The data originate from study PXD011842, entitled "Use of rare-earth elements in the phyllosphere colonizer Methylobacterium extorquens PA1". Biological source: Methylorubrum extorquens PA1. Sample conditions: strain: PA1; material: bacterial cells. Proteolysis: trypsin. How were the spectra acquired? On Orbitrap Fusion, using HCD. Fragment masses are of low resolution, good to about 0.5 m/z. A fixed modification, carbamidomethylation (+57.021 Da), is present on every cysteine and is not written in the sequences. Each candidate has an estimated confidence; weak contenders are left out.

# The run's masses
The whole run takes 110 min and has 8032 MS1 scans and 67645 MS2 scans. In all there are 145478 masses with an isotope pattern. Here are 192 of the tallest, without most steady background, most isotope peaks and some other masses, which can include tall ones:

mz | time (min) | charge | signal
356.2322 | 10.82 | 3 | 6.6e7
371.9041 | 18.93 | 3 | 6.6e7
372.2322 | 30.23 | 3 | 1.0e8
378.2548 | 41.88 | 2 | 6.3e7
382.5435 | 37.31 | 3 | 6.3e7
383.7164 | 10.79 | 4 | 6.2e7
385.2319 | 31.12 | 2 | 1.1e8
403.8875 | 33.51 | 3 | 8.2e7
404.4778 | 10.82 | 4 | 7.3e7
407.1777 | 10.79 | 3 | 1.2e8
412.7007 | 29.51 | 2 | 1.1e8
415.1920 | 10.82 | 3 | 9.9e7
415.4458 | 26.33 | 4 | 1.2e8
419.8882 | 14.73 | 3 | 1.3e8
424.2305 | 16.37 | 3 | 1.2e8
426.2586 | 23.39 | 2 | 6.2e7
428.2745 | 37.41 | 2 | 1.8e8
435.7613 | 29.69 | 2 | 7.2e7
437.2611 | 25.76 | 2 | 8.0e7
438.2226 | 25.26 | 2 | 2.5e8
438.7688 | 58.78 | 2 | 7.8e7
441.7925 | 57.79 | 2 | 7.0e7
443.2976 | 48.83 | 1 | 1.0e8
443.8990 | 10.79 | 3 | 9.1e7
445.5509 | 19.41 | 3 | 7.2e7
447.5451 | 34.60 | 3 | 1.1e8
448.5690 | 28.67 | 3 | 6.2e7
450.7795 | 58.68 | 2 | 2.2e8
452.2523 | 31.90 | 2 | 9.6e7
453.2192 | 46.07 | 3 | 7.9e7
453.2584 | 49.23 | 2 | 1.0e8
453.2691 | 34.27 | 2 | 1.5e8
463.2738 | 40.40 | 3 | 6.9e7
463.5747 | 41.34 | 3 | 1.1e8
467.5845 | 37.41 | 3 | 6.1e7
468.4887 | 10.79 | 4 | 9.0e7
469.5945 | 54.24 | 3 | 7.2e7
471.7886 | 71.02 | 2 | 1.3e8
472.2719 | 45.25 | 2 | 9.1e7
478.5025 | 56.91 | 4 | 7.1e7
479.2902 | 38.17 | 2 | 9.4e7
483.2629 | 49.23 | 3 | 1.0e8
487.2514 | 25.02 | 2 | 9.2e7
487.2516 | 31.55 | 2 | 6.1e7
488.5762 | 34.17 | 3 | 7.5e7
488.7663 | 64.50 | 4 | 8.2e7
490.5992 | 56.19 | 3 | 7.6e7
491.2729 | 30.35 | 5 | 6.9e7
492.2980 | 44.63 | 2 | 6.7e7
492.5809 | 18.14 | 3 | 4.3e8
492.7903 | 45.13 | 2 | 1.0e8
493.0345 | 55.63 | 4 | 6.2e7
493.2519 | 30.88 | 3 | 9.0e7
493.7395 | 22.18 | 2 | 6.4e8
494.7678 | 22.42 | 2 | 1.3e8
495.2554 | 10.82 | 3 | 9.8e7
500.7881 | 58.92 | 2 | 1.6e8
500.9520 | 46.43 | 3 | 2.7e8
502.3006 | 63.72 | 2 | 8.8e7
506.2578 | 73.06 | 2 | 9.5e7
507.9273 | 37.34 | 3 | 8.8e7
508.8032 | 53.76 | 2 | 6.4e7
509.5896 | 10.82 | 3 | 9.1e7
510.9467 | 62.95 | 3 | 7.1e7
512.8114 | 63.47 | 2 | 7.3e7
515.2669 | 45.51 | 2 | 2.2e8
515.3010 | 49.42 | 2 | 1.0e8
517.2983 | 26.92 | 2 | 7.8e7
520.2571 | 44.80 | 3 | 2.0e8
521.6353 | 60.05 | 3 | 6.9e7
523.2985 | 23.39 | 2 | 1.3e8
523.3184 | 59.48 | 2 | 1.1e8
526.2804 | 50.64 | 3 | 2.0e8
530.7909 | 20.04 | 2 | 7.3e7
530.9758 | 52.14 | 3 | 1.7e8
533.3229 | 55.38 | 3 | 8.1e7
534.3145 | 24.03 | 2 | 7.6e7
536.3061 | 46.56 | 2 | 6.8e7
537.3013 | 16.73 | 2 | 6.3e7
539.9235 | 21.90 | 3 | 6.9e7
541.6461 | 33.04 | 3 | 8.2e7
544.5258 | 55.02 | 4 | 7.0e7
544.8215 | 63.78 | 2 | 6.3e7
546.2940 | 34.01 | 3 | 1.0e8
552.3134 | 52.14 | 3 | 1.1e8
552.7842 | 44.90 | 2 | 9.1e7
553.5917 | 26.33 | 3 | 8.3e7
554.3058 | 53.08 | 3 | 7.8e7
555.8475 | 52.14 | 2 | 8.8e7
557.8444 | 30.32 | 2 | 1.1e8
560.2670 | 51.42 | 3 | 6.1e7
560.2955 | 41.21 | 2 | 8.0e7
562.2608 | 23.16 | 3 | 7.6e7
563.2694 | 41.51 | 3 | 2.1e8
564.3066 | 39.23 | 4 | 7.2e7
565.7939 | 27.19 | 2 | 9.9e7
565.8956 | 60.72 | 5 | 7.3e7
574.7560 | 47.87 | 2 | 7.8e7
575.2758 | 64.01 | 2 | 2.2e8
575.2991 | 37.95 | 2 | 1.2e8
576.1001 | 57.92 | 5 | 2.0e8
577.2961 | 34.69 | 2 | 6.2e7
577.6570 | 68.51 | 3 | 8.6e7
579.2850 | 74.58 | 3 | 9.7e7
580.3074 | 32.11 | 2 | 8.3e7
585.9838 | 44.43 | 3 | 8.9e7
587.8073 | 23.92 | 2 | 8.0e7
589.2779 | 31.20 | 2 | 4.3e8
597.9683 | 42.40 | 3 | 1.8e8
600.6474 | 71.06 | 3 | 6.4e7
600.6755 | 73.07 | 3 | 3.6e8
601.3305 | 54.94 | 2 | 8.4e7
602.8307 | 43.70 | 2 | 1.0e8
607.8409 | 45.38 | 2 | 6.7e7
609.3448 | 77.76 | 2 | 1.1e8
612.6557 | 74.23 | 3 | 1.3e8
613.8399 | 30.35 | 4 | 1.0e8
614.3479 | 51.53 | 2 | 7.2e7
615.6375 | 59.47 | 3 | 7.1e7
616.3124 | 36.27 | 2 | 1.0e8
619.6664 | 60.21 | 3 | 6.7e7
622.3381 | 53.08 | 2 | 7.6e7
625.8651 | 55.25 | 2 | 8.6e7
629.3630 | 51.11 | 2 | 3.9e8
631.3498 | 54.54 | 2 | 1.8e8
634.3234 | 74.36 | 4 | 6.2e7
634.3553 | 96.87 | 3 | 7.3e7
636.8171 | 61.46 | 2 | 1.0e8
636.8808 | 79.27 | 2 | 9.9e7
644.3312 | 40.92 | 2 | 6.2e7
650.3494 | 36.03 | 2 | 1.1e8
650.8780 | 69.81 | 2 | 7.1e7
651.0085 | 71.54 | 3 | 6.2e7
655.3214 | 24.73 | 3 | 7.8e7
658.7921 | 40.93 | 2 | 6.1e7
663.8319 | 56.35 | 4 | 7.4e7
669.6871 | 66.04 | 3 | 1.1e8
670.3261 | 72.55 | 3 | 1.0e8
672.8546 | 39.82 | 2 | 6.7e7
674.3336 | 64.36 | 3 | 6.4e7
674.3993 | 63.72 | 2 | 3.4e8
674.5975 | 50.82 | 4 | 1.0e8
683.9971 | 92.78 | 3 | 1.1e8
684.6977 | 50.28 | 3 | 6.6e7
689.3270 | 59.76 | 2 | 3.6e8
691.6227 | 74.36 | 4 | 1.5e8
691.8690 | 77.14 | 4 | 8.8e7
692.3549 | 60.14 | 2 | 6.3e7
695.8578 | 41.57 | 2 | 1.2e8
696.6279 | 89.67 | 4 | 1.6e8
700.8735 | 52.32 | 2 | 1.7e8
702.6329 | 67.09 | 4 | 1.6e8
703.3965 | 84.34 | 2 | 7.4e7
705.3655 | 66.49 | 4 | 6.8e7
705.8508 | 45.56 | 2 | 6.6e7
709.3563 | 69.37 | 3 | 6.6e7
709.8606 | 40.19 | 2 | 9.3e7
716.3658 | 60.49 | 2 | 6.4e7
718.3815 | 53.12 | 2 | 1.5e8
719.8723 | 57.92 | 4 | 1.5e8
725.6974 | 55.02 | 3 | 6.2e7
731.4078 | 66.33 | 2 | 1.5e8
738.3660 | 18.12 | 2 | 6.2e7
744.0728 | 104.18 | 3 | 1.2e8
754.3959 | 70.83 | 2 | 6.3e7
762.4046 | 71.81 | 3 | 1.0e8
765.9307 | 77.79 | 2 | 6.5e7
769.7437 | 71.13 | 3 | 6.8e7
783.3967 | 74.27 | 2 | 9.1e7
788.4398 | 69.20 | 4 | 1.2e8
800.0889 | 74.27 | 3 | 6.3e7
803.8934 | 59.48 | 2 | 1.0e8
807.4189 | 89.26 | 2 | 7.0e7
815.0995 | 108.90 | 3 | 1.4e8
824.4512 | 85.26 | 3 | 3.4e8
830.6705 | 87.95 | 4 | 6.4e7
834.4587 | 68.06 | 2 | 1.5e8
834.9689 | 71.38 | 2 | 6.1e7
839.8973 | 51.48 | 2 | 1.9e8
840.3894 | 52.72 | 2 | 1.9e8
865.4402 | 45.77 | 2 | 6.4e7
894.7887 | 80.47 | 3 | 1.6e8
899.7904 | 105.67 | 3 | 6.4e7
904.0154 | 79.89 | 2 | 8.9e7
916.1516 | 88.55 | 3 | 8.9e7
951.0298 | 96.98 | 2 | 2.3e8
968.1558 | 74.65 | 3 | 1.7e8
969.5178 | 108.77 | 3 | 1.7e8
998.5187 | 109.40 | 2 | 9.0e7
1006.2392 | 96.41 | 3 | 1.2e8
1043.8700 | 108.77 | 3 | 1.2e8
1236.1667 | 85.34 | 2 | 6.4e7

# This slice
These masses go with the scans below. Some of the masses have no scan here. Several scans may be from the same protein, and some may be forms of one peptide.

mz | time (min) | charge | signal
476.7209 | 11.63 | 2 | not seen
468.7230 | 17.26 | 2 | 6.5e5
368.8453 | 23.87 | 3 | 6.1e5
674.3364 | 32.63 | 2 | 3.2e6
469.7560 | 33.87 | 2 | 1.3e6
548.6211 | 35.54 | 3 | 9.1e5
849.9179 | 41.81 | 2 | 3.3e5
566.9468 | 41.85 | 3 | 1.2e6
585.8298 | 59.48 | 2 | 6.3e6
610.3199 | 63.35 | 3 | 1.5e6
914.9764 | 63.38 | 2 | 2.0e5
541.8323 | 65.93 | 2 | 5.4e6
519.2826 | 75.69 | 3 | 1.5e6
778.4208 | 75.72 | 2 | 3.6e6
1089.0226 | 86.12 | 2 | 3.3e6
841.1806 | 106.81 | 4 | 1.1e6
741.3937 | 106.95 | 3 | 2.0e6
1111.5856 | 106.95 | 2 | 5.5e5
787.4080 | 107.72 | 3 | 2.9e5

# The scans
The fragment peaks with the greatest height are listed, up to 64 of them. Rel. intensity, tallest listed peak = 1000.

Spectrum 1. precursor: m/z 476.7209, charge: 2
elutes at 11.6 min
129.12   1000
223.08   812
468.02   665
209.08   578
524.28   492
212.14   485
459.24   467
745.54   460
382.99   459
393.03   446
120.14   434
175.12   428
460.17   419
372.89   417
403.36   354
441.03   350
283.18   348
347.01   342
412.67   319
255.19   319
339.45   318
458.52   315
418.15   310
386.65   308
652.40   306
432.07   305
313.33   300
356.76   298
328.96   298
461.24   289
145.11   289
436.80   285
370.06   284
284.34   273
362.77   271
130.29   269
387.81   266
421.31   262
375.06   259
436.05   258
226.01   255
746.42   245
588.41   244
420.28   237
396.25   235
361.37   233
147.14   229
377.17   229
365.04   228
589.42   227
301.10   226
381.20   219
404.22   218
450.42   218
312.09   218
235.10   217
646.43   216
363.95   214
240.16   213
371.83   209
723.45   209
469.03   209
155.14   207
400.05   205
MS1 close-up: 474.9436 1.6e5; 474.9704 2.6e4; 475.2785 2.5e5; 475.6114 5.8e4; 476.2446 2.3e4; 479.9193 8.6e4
Candidate: AGTAQM[+15.9949]MAR
ID confidence: 65%
Lower-ranked matches: AGTAQMM[+15.9949]AR (35%)
Same sequence; the site is what is uncertain.
Protein: Insulinase family protein (BK022_13045, A0A1S1P8R0, Methylorubrum extorquens)
Interpreted peaks (best match):
175.12	y1
377.17	y3
524.28	y4
652.40	y5
723.45	y6
412.67	y7^2
129.12	b2
301.10	b4
212.14	b3-H2O
468.02	precursor-H2O^2

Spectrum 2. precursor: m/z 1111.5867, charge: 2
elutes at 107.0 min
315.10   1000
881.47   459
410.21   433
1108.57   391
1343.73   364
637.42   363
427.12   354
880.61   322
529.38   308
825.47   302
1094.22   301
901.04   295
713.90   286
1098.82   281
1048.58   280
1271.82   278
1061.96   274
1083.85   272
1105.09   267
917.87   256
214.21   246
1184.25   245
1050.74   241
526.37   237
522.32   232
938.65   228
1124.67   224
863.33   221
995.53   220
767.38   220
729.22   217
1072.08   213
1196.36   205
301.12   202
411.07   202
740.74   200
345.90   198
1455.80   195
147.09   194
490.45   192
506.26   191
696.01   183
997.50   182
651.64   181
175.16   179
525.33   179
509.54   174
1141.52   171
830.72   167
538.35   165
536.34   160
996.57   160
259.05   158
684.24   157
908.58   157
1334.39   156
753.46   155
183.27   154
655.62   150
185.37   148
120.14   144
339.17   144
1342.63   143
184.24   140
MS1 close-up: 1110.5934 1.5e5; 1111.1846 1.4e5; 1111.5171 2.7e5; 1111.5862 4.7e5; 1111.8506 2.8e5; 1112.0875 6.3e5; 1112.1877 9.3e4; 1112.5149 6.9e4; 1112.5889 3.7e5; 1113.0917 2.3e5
Candidate: IANQLVQIAFEGLGMDYIAR
ID confidence: 98%
Lower-ranked matches: none
Protein: Insulinase family protein (BK022_13045, A0A1S1P8R0, Methylorubrum extorquens)
Interpreted peaks:
175.16	y1
637.42	y5
825.47	y7
938.65	y8
995.53	y9
1124.67	y10
1271.82	y11
1342.63	y12
1455.80	y13
185.37	b2
427.12	b4
767.38	b7
880.61	b8
1098.82	b10
410.21	b4-NH3
522.32	y4 or b5-H2O
120.14	imm(F)
996.57	y9+i

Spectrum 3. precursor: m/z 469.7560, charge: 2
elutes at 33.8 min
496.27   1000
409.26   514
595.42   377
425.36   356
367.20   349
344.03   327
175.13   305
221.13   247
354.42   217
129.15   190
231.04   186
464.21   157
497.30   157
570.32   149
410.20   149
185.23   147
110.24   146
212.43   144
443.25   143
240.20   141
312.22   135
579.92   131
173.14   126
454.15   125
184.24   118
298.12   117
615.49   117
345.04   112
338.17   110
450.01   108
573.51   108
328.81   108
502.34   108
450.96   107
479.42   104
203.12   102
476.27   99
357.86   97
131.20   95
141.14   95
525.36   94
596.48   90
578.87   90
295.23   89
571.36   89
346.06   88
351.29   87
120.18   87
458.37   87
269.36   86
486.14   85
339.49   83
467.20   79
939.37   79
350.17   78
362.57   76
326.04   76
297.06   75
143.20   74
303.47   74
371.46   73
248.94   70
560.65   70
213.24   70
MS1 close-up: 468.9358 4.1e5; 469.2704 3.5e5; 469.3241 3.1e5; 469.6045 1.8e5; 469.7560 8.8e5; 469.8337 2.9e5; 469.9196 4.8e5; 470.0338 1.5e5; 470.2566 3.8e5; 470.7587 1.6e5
Candidate: DDLVALHR
ID confidence: 99%
Lower-ranked matches: none
Protein: Insulinase family protein (BK022_13045, A0A1S1P8R0, Methylorubrum extorquens)
Interpreted peaks:
175.13	y1
312.22	y2
425.36	y3
496.27	y4
248.94	y4^2
595.42	y5
231.04	b2
344.03	b3
443.25	b4
326.04	b3-H2O
203.12	a2
110.24	imm(H)
497.30	y4+i
596.48	y5+i

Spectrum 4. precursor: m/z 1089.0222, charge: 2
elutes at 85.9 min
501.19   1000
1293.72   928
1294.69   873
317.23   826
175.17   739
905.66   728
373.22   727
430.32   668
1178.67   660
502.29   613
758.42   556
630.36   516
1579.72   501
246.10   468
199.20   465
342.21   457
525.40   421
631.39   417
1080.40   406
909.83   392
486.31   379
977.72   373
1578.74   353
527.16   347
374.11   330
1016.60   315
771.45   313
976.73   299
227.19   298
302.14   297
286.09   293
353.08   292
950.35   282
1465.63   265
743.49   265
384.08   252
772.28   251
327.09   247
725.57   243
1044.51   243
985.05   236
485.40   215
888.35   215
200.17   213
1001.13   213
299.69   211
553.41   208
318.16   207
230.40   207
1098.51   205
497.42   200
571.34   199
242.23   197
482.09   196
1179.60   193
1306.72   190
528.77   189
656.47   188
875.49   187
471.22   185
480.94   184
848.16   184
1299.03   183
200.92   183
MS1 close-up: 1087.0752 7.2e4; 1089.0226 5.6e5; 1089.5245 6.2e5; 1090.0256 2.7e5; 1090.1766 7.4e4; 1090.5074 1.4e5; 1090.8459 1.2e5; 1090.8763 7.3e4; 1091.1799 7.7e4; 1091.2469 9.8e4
Candidate: LLDEGAGDLDSDAFQEALAAR
ID confidence: 99%
Lower-ranked matches: none
Protein: Insulinase family protein (BK022_13045, A0A1S1P8R0, Methylorubrum extorquens)
Interpreted peaks:
175.17	y1
246.10	y2
317.23	y3
430.32	y4
501.19	y5
630.36	y6
758.42	y7
905.66	y8
1178.67	y11
1293.72	y12
1578.74	y15
227.19	b2
342.21	b3
471.22	b4
656.47	b7
771.45	b8
199.20	a2
571.34	a6
1080.40	precursor-H2O^2
1179.60	y11+i
1294.69	y12+i

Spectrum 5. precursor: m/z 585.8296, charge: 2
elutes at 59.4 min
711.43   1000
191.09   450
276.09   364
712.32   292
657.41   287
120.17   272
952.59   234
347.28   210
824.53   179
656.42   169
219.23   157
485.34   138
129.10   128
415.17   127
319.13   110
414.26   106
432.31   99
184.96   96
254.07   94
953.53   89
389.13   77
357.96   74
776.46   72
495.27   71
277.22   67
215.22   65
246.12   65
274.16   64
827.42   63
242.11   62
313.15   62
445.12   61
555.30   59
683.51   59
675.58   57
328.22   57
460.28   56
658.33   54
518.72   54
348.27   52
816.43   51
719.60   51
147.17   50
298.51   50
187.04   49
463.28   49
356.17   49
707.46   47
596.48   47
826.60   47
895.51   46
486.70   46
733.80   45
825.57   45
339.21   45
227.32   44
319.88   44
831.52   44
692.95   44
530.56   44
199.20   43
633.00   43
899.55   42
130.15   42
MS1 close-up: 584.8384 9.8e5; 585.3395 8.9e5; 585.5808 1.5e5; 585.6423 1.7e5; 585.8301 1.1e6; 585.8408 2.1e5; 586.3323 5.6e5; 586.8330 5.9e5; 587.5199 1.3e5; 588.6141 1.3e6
Candidate: AFGALPEAGPLK
ID confidence: 99%
Lower-ranked matches: none
Protein: Insulinase family protein (BK022_13045, A0A1S1P8R0, Methylorubrum extorquens)
Interpreted peaks:
147.17	y1
414.26	y4
485.34	y5
711.43	y7
824.53	y8
895.51	y9
952.59	y10
219.23	b2
276.09	b3
347.28	b4
460.28	b5
129.10	y1-H2O
339.21	y3-H2O
191.09	a2
319.13	a4
432.31	a5
120.17	imm(F)
712.32	y7+i
825.57	y8+i
953.53	y10+i

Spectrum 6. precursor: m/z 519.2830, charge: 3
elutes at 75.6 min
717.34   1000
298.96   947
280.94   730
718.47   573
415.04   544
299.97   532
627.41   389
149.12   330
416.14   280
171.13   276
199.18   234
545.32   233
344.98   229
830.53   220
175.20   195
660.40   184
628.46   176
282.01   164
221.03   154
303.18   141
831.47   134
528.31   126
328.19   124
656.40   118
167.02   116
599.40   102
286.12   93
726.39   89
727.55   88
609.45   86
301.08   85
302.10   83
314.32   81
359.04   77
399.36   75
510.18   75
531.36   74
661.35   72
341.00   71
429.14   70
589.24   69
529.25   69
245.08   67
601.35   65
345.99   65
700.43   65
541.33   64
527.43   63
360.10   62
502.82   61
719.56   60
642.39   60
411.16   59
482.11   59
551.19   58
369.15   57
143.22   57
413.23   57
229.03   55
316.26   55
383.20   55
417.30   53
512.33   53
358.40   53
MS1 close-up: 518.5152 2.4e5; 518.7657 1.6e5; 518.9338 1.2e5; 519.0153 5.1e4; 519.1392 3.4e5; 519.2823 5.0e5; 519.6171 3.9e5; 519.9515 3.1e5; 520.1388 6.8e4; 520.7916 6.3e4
Candidate: VVEALDVIGDEIQR
ID confidence: 99%
Lower-ranked matches: none
Protein: Insulinase family protein (BK022_13045, A0A1S1P8R0, Methylorubrum extorquens)
Interpreted peaks:
175.20	y1
303.18	y2
545.32	y4
660.40	y5
717.34	y6
830.53	y7
199.18	b2
328.19	b3
512.33	b5
314.32	b6^2
726.39	b7
286.12	y2-NH3
528.31	y4-NH3
642.39	y5-H2O
171.13	a2
599.40	a6
627.41	b6 or b12^2
661.35	y5+i
718.47	y6+i
831.47	y7+i

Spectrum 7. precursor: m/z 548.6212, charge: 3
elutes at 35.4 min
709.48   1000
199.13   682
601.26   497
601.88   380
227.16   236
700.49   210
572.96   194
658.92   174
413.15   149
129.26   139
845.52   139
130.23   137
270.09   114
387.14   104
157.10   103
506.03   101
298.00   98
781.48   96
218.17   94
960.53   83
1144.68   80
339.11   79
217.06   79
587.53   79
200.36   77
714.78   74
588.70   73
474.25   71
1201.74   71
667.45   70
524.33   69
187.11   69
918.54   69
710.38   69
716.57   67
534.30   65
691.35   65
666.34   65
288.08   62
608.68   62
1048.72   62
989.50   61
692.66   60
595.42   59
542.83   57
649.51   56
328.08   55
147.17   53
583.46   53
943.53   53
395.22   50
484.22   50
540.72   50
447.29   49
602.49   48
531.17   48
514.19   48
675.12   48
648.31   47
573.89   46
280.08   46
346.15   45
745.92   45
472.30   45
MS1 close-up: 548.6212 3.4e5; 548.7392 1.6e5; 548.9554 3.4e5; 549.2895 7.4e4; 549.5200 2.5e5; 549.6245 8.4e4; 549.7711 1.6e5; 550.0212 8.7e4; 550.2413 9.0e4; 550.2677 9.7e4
Candidate: LITDGPSDEELQKAK
ID confidence: 99%
Lower-ranked matches: none
Protein: Insulinase family protein (BK022_13045, A0A1S1P8R0, Methylorubrum extorquens)
Interpreted peaks:
147.17	y1
218.17	y2
474.25	y4
587.53	y5
716.57	y6
845.52	y7
960.53	y8
524.33	y9^2
1144.68	y10
572.96	y10^2
1201.74	y11
601.26	y11^2
658.92	y12^2
709.48	y13^2
227.16	b2
943.53	y8-NH3
700.49	y13-H2O^2
666.34	b7-H2O
781.48	b8-H2O
199.13	a2

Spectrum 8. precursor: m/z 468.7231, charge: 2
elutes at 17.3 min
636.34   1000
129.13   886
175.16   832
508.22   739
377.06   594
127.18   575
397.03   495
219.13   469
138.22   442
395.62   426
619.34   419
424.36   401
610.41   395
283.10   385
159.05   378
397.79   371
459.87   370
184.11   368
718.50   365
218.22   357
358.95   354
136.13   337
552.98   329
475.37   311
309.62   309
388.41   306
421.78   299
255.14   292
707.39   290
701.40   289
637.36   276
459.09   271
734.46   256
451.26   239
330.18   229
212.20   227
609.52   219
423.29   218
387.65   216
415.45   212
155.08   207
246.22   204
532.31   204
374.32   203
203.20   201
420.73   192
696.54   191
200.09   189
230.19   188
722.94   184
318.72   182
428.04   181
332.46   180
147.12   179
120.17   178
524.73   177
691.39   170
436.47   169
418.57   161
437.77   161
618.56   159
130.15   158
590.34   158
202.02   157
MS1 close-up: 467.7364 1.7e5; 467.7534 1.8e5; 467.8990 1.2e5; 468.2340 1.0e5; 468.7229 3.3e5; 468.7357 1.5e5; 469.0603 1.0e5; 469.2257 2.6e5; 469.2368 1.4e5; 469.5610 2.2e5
Candidate: AGTAQMMAR
ID confidence: 99%
Lower-ranked matches: none
Protein: Insulinase family protein (BK022_13045, A0A1S1P8R0, Methylorubrum extorquens)
Interpreted peaks:
175.16	y1
246.22	y2
508.22	y4
636.34	y5
318.72	y5^2
707.39	y6
129.13	b2
230.19	b3
691.39	b7
212.20	b3-H2O
532.31	a6
459.87	precursor-H2O^2
637.36	y5+i

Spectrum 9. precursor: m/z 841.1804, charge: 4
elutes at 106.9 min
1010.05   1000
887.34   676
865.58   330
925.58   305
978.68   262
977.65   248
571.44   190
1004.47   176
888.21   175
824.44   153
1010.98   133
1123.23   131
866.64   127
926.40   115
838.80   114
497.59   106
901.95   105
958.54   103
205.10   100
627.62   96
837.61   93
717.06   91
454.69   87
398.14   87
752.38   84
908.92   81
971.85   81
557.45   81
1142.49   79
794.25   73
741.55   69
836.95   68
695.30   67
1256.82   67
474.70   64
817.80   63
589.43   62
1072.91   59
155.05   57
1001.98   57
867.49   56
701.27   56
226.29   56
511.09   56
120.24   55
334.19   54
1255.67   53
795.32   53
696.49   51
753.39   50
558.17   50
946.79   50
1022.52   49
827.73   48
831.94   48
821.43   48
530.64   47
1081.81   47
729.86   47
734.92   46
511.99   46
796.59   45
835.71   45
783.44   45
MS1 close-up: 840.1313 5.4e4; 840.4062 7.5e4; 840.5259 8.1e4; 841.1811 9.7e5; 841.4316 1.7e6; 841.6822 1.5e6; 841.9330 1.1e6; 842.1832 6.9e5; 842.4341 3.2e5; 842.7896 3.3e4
Candidate: FGMPGVAWRDPDFIPAYVLNHILGGGAFTSR
ID confidence: 99%
Lower-ranked matches: none
Protein: Insulinase family protein (BK022_13045, A0A1S1P8R0, Methylorubrum extorquens)
Interpreted peaks:
695.30	y7
752.38	y8
865.58	y9
978.68	y10
838.80	y16^2
887.34	y17^2
717.06	y20^3
1123.23	y21^2
901.95	y24^3
925.58	y25^3
958.54	y26^3
977.65	y27^3
205.10	b2
589.43	b6
908.92	b25^3
571.44	b6-H2O
836.95	precursor-H2O^4
753.39	y8+i
866.64	y9+i

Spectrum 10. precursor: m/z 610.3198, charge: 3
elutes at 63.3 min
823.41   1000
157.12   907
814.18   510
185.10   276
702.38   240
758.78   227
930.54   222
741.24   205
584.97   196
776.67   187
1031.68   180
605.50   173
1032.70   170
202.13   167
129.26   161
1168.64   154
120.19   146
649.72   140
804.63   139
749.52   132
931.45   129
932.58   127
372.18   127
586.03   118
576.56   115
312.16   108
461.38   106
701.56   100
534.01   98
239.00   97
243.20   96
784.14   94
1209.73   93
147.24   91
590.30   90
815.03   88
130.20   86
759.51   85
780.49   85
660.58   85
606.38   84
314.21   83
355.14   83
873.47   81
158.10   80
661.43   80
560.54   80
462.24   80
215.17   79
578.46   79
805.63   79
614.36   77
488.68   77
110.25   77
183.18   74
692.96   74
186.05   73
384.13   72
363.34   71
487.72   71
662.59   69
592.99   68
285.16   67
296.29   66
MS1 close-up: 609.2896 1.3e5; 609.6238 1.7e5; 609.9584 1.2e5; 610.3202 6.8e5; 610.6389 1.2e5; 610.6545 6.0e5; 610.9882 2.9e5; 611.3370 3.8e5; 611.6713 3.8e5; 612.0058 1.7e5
Candidate: AIELSFHTGPDSIGGSLK
ID confidence: 99%
Lower-ranked matches: none
Protein: Insulinase family protein (BK022_13045, A0A1S1P8R0, Methylorubrum extorquens)
Interpreted peaks:
147.24	y1
461.38	y5
873.47	y9
930.54	y10
1031.68	y11
758.78	y15^2
823.41	y16^2
185.10	b2
314.21	b3
243.20	y2-NH3
759.51	y8-NH3
692.96	y14-H2O^2
749.52	y15-H2O^2
814.18	y16-H2O^2
296.29	b3-H2O
780.49	b7-H2O
157.12	a2
584.97	y12^2 or b11^2
776.67	b16-H2O^2 or y8
1168.64	y12 or b11
110.25	imm(H)
120.19	imm(F)
931.45	y10+i

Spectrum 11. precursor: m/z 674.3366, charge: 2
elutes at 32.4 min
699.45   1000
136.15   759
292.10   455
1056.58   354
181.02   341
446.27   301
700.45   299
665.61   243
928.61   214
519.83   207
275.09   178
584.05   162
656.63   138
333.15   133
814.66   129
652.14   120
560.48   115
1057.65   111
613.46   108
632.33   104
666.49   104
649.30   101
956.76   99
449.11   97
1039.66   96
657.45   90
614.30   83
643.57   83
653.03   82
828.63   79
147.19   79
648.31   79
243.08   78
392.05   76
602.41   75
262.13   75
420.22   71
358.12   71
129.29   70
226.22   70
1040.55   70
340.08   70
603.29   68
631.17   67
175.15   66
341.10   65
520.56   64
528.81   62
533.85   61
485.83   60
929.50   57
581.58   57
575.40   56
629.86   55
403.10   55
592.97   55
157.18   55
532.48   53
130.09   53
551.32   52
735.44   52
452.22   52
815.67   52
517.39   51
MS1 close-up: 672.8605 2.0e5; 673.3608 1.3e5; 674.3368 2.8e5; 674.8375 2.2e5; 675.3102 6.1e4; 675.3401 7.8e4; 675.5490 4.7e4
Candidate: YQQNDPGVLASR
ID confidence: 99%
Lower-ranked matches: none
Protein: Insulinase family protein (BK022_13045, A0A1S1P8R0, Methylorubrum extorquens)
Interpreted peaks:
175.15	y1
262.13	y2
333.15	y3
446.27	y4
602.41	y6
699.45	y7
814.66	y8
928.61	y9
1056.58	y10
528.81	y10^2
592.97	y11^2
292.10	b2
420.22	b3
649.30	b5
157.18	y1-H2O
519.83	y10-H2O^2
584.05	y11-H2O^2
275.09	b2-NH3
403.10	b3-NH3
632.33	b5-NH3
665.61	precursor-H2O^2
700.45	y7+i
815.67	y8+i
929.50	y9+i
1057.65	y10+i

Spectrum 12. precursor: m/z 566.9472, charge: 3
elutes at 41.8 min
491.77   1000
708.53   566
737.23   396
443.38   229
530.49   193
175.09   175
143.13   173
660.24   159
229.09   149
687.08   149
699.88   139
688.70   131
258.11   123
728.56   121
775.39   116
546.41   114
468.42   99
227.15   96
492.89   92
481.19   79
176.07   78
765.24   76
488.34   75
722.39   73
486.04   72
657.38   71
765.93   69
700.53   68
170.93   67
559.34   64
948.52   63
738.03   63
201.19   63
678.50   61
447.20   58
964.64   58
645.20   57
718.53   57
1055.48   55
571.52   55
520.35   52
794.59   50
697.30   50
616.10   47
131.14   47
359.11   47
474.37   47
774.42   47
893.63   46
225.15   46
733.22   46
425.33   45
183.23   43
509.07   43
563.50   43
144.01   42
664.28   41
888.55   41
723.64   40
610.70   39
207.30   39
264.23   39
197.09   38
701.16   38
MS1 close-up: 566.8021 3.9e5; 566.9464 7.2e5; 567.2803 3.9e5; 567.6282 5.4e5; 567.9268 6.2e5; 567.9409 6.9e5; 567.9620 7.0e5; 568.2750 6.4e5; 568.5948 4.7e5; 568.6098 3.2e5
Candidate: AVAMTWGYTATKNER
ID confidence: 95%
Lower-ranked matches: none
Protein: Insulinase family protein (BK022_13045, A0A1S1P8R0, Methylorubrum extorquens)
Interpreted peaks:
175.09	y1
546.41	y4
718.53	y6
491.77	y8^2
520.35	y9^2
474.37	b5
660.24	b6
143.13	a2

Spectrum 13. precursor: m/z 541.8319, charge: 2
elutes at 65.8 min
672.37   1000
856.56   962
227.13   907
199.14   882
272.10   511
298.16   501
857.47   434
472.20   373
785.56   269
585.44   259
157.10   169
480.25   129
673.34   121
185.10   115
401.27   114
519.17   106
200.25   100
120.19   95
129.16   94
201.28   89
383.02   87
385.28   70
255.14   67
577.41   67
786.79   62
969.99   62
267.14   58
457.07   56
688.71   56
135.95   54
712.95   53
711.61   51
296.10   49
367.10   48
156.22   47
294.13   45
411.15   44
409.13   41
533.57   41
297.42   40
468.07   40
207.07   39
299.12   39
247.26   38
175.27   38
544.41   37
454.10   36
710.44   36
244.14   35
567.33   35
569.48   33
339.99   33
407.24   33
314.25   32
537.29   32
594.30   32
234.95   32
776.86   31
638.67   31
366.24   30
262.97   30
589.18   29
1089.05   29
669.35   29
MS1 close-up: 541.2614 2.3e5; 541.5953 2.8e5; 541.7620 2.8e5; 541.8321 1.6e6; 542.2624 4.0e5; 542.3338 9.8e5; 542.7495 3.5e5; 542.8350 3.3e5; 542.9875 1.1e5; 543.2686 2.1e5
Candidate: LLALSLAEPR
ID confidence: 99%
Lower-ranked matches: none
Protein: Insulinase family protein (BK022_13045, A0A1S1P8R0, Methylorubrum extorquens)
Interpreted peaks:
175.27	y1
272.10	y2
401.27	y3
472.20	y4
585.44	y5
672.37	y6
785.56	y7
856.56	y8
227.13	b2
298.16	b3
157.10	y1-H2O
255.14	y2-NH3
567.33	y5-H2O
480.25	b5-H2O
199.14	a2
673.34	y6+i
857.47	y8+i

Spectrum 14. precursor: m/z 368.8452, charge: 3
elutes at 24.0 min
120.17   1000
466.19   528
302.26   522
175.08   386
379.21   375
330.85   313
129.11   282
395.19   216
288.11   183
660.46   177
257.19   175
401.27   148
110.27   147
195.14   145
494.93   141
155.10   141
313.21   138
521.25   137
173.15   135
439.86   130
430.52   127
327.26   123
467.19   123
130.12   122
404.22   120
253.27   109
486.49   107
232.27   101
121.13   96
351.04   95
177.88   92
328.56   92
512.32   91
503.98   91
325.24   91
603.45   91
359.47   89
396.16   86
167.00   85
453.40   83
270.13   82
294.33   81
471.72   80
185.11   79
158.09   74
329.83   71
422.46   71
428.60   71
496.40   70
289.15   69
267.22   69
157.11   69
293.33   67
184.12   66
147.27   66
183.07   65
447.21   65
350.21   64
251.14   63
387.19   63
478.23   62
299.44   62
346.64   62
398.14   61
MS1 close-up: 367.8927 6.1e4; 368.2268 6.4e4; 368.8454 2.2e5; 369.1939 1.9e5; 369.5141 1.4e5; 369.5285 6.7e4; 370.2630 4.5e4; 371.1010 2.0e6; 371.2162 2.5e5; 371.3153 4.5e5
Candidate: EAFPGHAYGR
ID confidence: 99%
Lower-ranked matches: none
Protein: Insulinase family protein (BK022_13045, A0A1S1P8R0, Methylorubrum extorquens)
Interpreted peaks:
175.08	y1
232.27	y2
395.19	y3
466.19	y4
603.45	y5
302.26	y5^2
660.46	y6
330.85	y6^2
379.21	y7^2
157.11	y1-H2O
158.09	y1-NH3
183.07	b2-H2O
173.15	a2
120.17	imm(F)
467.19	y4+i

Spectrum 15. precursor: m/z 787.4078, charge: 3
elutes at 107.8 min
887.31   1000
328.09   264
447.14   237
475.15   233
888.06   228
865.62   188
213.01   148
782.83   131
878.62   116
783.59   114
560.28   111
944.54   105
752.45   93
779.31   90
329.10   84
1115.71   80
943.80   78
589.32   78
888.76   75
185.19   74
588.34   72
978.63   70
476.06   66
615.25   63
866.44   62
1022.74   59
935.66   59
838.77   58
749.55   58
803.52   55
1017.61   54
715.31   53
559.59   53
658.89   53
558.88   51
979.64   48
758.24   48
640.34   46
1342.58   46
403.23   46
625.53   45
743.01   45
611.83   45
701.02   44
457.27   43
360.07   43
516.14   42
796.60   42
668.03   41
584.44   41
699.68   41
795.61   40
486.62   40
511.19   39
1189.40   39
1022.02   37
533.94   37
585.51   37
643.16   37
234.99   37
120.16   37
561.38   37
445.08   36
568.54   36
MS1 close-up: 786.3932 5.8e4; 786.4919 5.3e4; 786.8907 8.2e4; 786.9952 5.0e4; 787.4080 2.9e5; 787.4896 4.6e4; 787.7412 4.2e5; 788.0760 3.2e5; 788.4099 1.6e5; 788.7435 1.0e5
Relative to scan 9, the neutral mass is about 1001.49 Da lighter. Recurring here: that scan's y8, y9, y10, y16^2 and y17^2.
Candidate: DPDFIPAYVLNHILGGGAFTSR
ID confidence: 98%
Lower-ranked matches: none
Protein: Insulinase family protein (BK022_13045, A0A1S1P8R0, Methylorubrum extorquens)
Interpreted peaks:
752.45	y8
865.62	y9
978.63	y10
1115.71	y11
838.77	y16^2
887.31	y17^2
943.80	y18^2
213.01	b2
328.09	b3
475.15	b4
588.34	b5
457.27	b4-H2O
185.19	a2
447.14	a4
560.28	a5
120.16	imm(F)
476.06	b4+i
866.44	y9+i
979.64	y10+i

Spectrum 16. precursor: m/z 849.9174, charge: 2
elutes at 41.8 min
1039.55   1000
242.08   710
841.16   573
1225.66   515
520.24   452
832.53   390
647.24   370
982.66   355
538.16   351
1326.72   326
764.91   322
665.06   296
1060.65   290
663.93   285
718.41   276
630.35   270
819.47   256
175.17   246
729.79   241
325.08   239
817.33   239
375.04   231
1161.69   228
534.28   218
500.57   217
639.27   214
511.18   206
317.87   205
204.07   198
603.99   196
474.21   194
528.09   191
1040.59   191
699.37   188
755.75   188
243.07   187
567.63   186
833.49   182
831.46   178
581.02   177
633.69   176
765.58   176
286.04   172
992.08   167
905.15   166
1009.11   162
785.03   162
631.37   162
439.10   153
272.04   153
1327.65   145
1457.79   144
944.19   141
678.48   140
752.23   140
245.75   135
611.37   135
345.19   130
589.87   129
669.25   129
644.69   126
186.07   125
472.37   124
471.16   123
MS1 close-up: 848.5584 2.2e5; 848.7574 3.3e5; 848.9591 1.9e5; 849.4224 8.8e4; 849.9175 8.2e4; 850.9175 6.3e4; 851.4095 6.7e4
Same neutral mass as scan 12, at another charge and at about the same time. Shared peaks include that scan's b5, y1, y6 and y9^2.
Candidate: AVAMTWGYTATKNER
ID confidence: 99%
Lower-ranked matches: none
Protein: Insulinase family protein (BK022_13045, A0A1S1P8R0, Methylorubrum extorquens)
Interpreted peaks:
175.17	y1
647.24	y5
718.41	y6
819.47	y7
982.66	y8
1039.55	y9
520.24	y9^2
1225.66	y10
1326.72	y11
663.93	y11^2
1457.79	y12
764.91	y13^2
242.08	b3
474.21	b5
630.35	y5-NH3
699.37	b7-H2O
345.19	a4
841.16	precursor-H2O^2
1040.59	y9+i
1327.65	y11+i

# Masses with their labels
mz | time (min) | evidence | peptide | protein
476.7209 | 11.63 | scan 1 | AGTAQM[+15.9949]MAR (site uncertain) | Insulinase family protein (A0A1S1P8R0)
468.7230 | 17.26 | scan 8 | AGTAQMMAR | Insulinase family protein (A0A1S1P8R0)
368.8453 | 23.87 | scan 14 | EAFPGHAYGR | Insulinase family protein (A0A1S1P8R0)
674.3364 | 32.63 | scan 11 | YQQNDPGVLASR | Insulinase family protein (A0A1S1P8R0)
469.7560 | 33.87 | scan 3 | DDLVALHR | Insulinase family protein (A0A1S1P8R0)
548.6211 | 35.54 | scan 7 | LITDGPSDEELQKAK | Insulinase family protein (A0A1S1P8R0)
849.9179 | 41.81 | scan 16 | AVAMTWGYTATKNER | Insulinase family protein (A0A1S1P8R0)
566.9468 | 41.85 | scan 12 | AVAMTWGYTATKNER | Insulinase family protein (A0A1S1P8R0)
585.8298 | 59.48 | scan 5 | AFGALPEAGPLK | Insulinase family protein (A0A1S1P8R0)
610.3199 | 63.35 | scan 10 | AIELSFHTGPDSIGGSLK | Insulinase family protein (A0A1S1P8R0)
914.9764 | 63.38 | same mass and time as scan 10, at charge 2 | AIELSFHTGPDSIGGSLK | Insulinase family protein (A0A1S1P8R0)
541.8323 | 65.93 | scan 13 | LLALSLAEPR | Insulinase family protein (A0A1S1P8R0)
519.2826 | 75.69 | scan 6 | VVEALDVIGDEIQR | Insulinase family protein (A0A1S1P8R0)
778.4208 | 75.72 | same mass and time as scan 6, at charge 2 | VVEALDVIGDEIQR | Insulinase family protein (A0A1S1P8R0)
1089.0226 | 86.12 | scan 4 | LLDEGAGDLDSDAFQEALAAR | Insulinase family protein (A0A1S1P8R0)
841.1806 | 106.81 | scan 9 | FGMPGVAWRDPDFIPAYVLNHILGGGAFTSR | Insulinase family protein (A0A1S1P8R0)
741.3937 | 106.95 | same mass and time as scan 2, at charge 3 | IANQLVQIAFEGLGMDYIAR | Insulinase family protein (A0A1S1P8R0)
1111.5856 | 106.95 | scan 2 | IANQLVQIAFEGLGMDYIAR | Insulinase family protein (A0A1S1P8R0)
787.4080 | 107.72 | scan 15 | DPDFIPAYVLNHILGGGAFTSR | Insulinase family protein (A0A1S1P8R0)

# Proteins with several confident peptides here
- Scans 1, 2, 3, 4, 5, 6, 7, 8, 9, 10, 11, 12, 13, 14, 15 and 16: 14 peptides of Insulinase family protein (BK022_13045, A0A1S1P8R0, Methylorubrum extorquens). These scans cover residues 57-104, 116-125, 144-155, 160-169, 184-191, 219-230, 257-287, 311-354 and 371-390 of its 427 residues.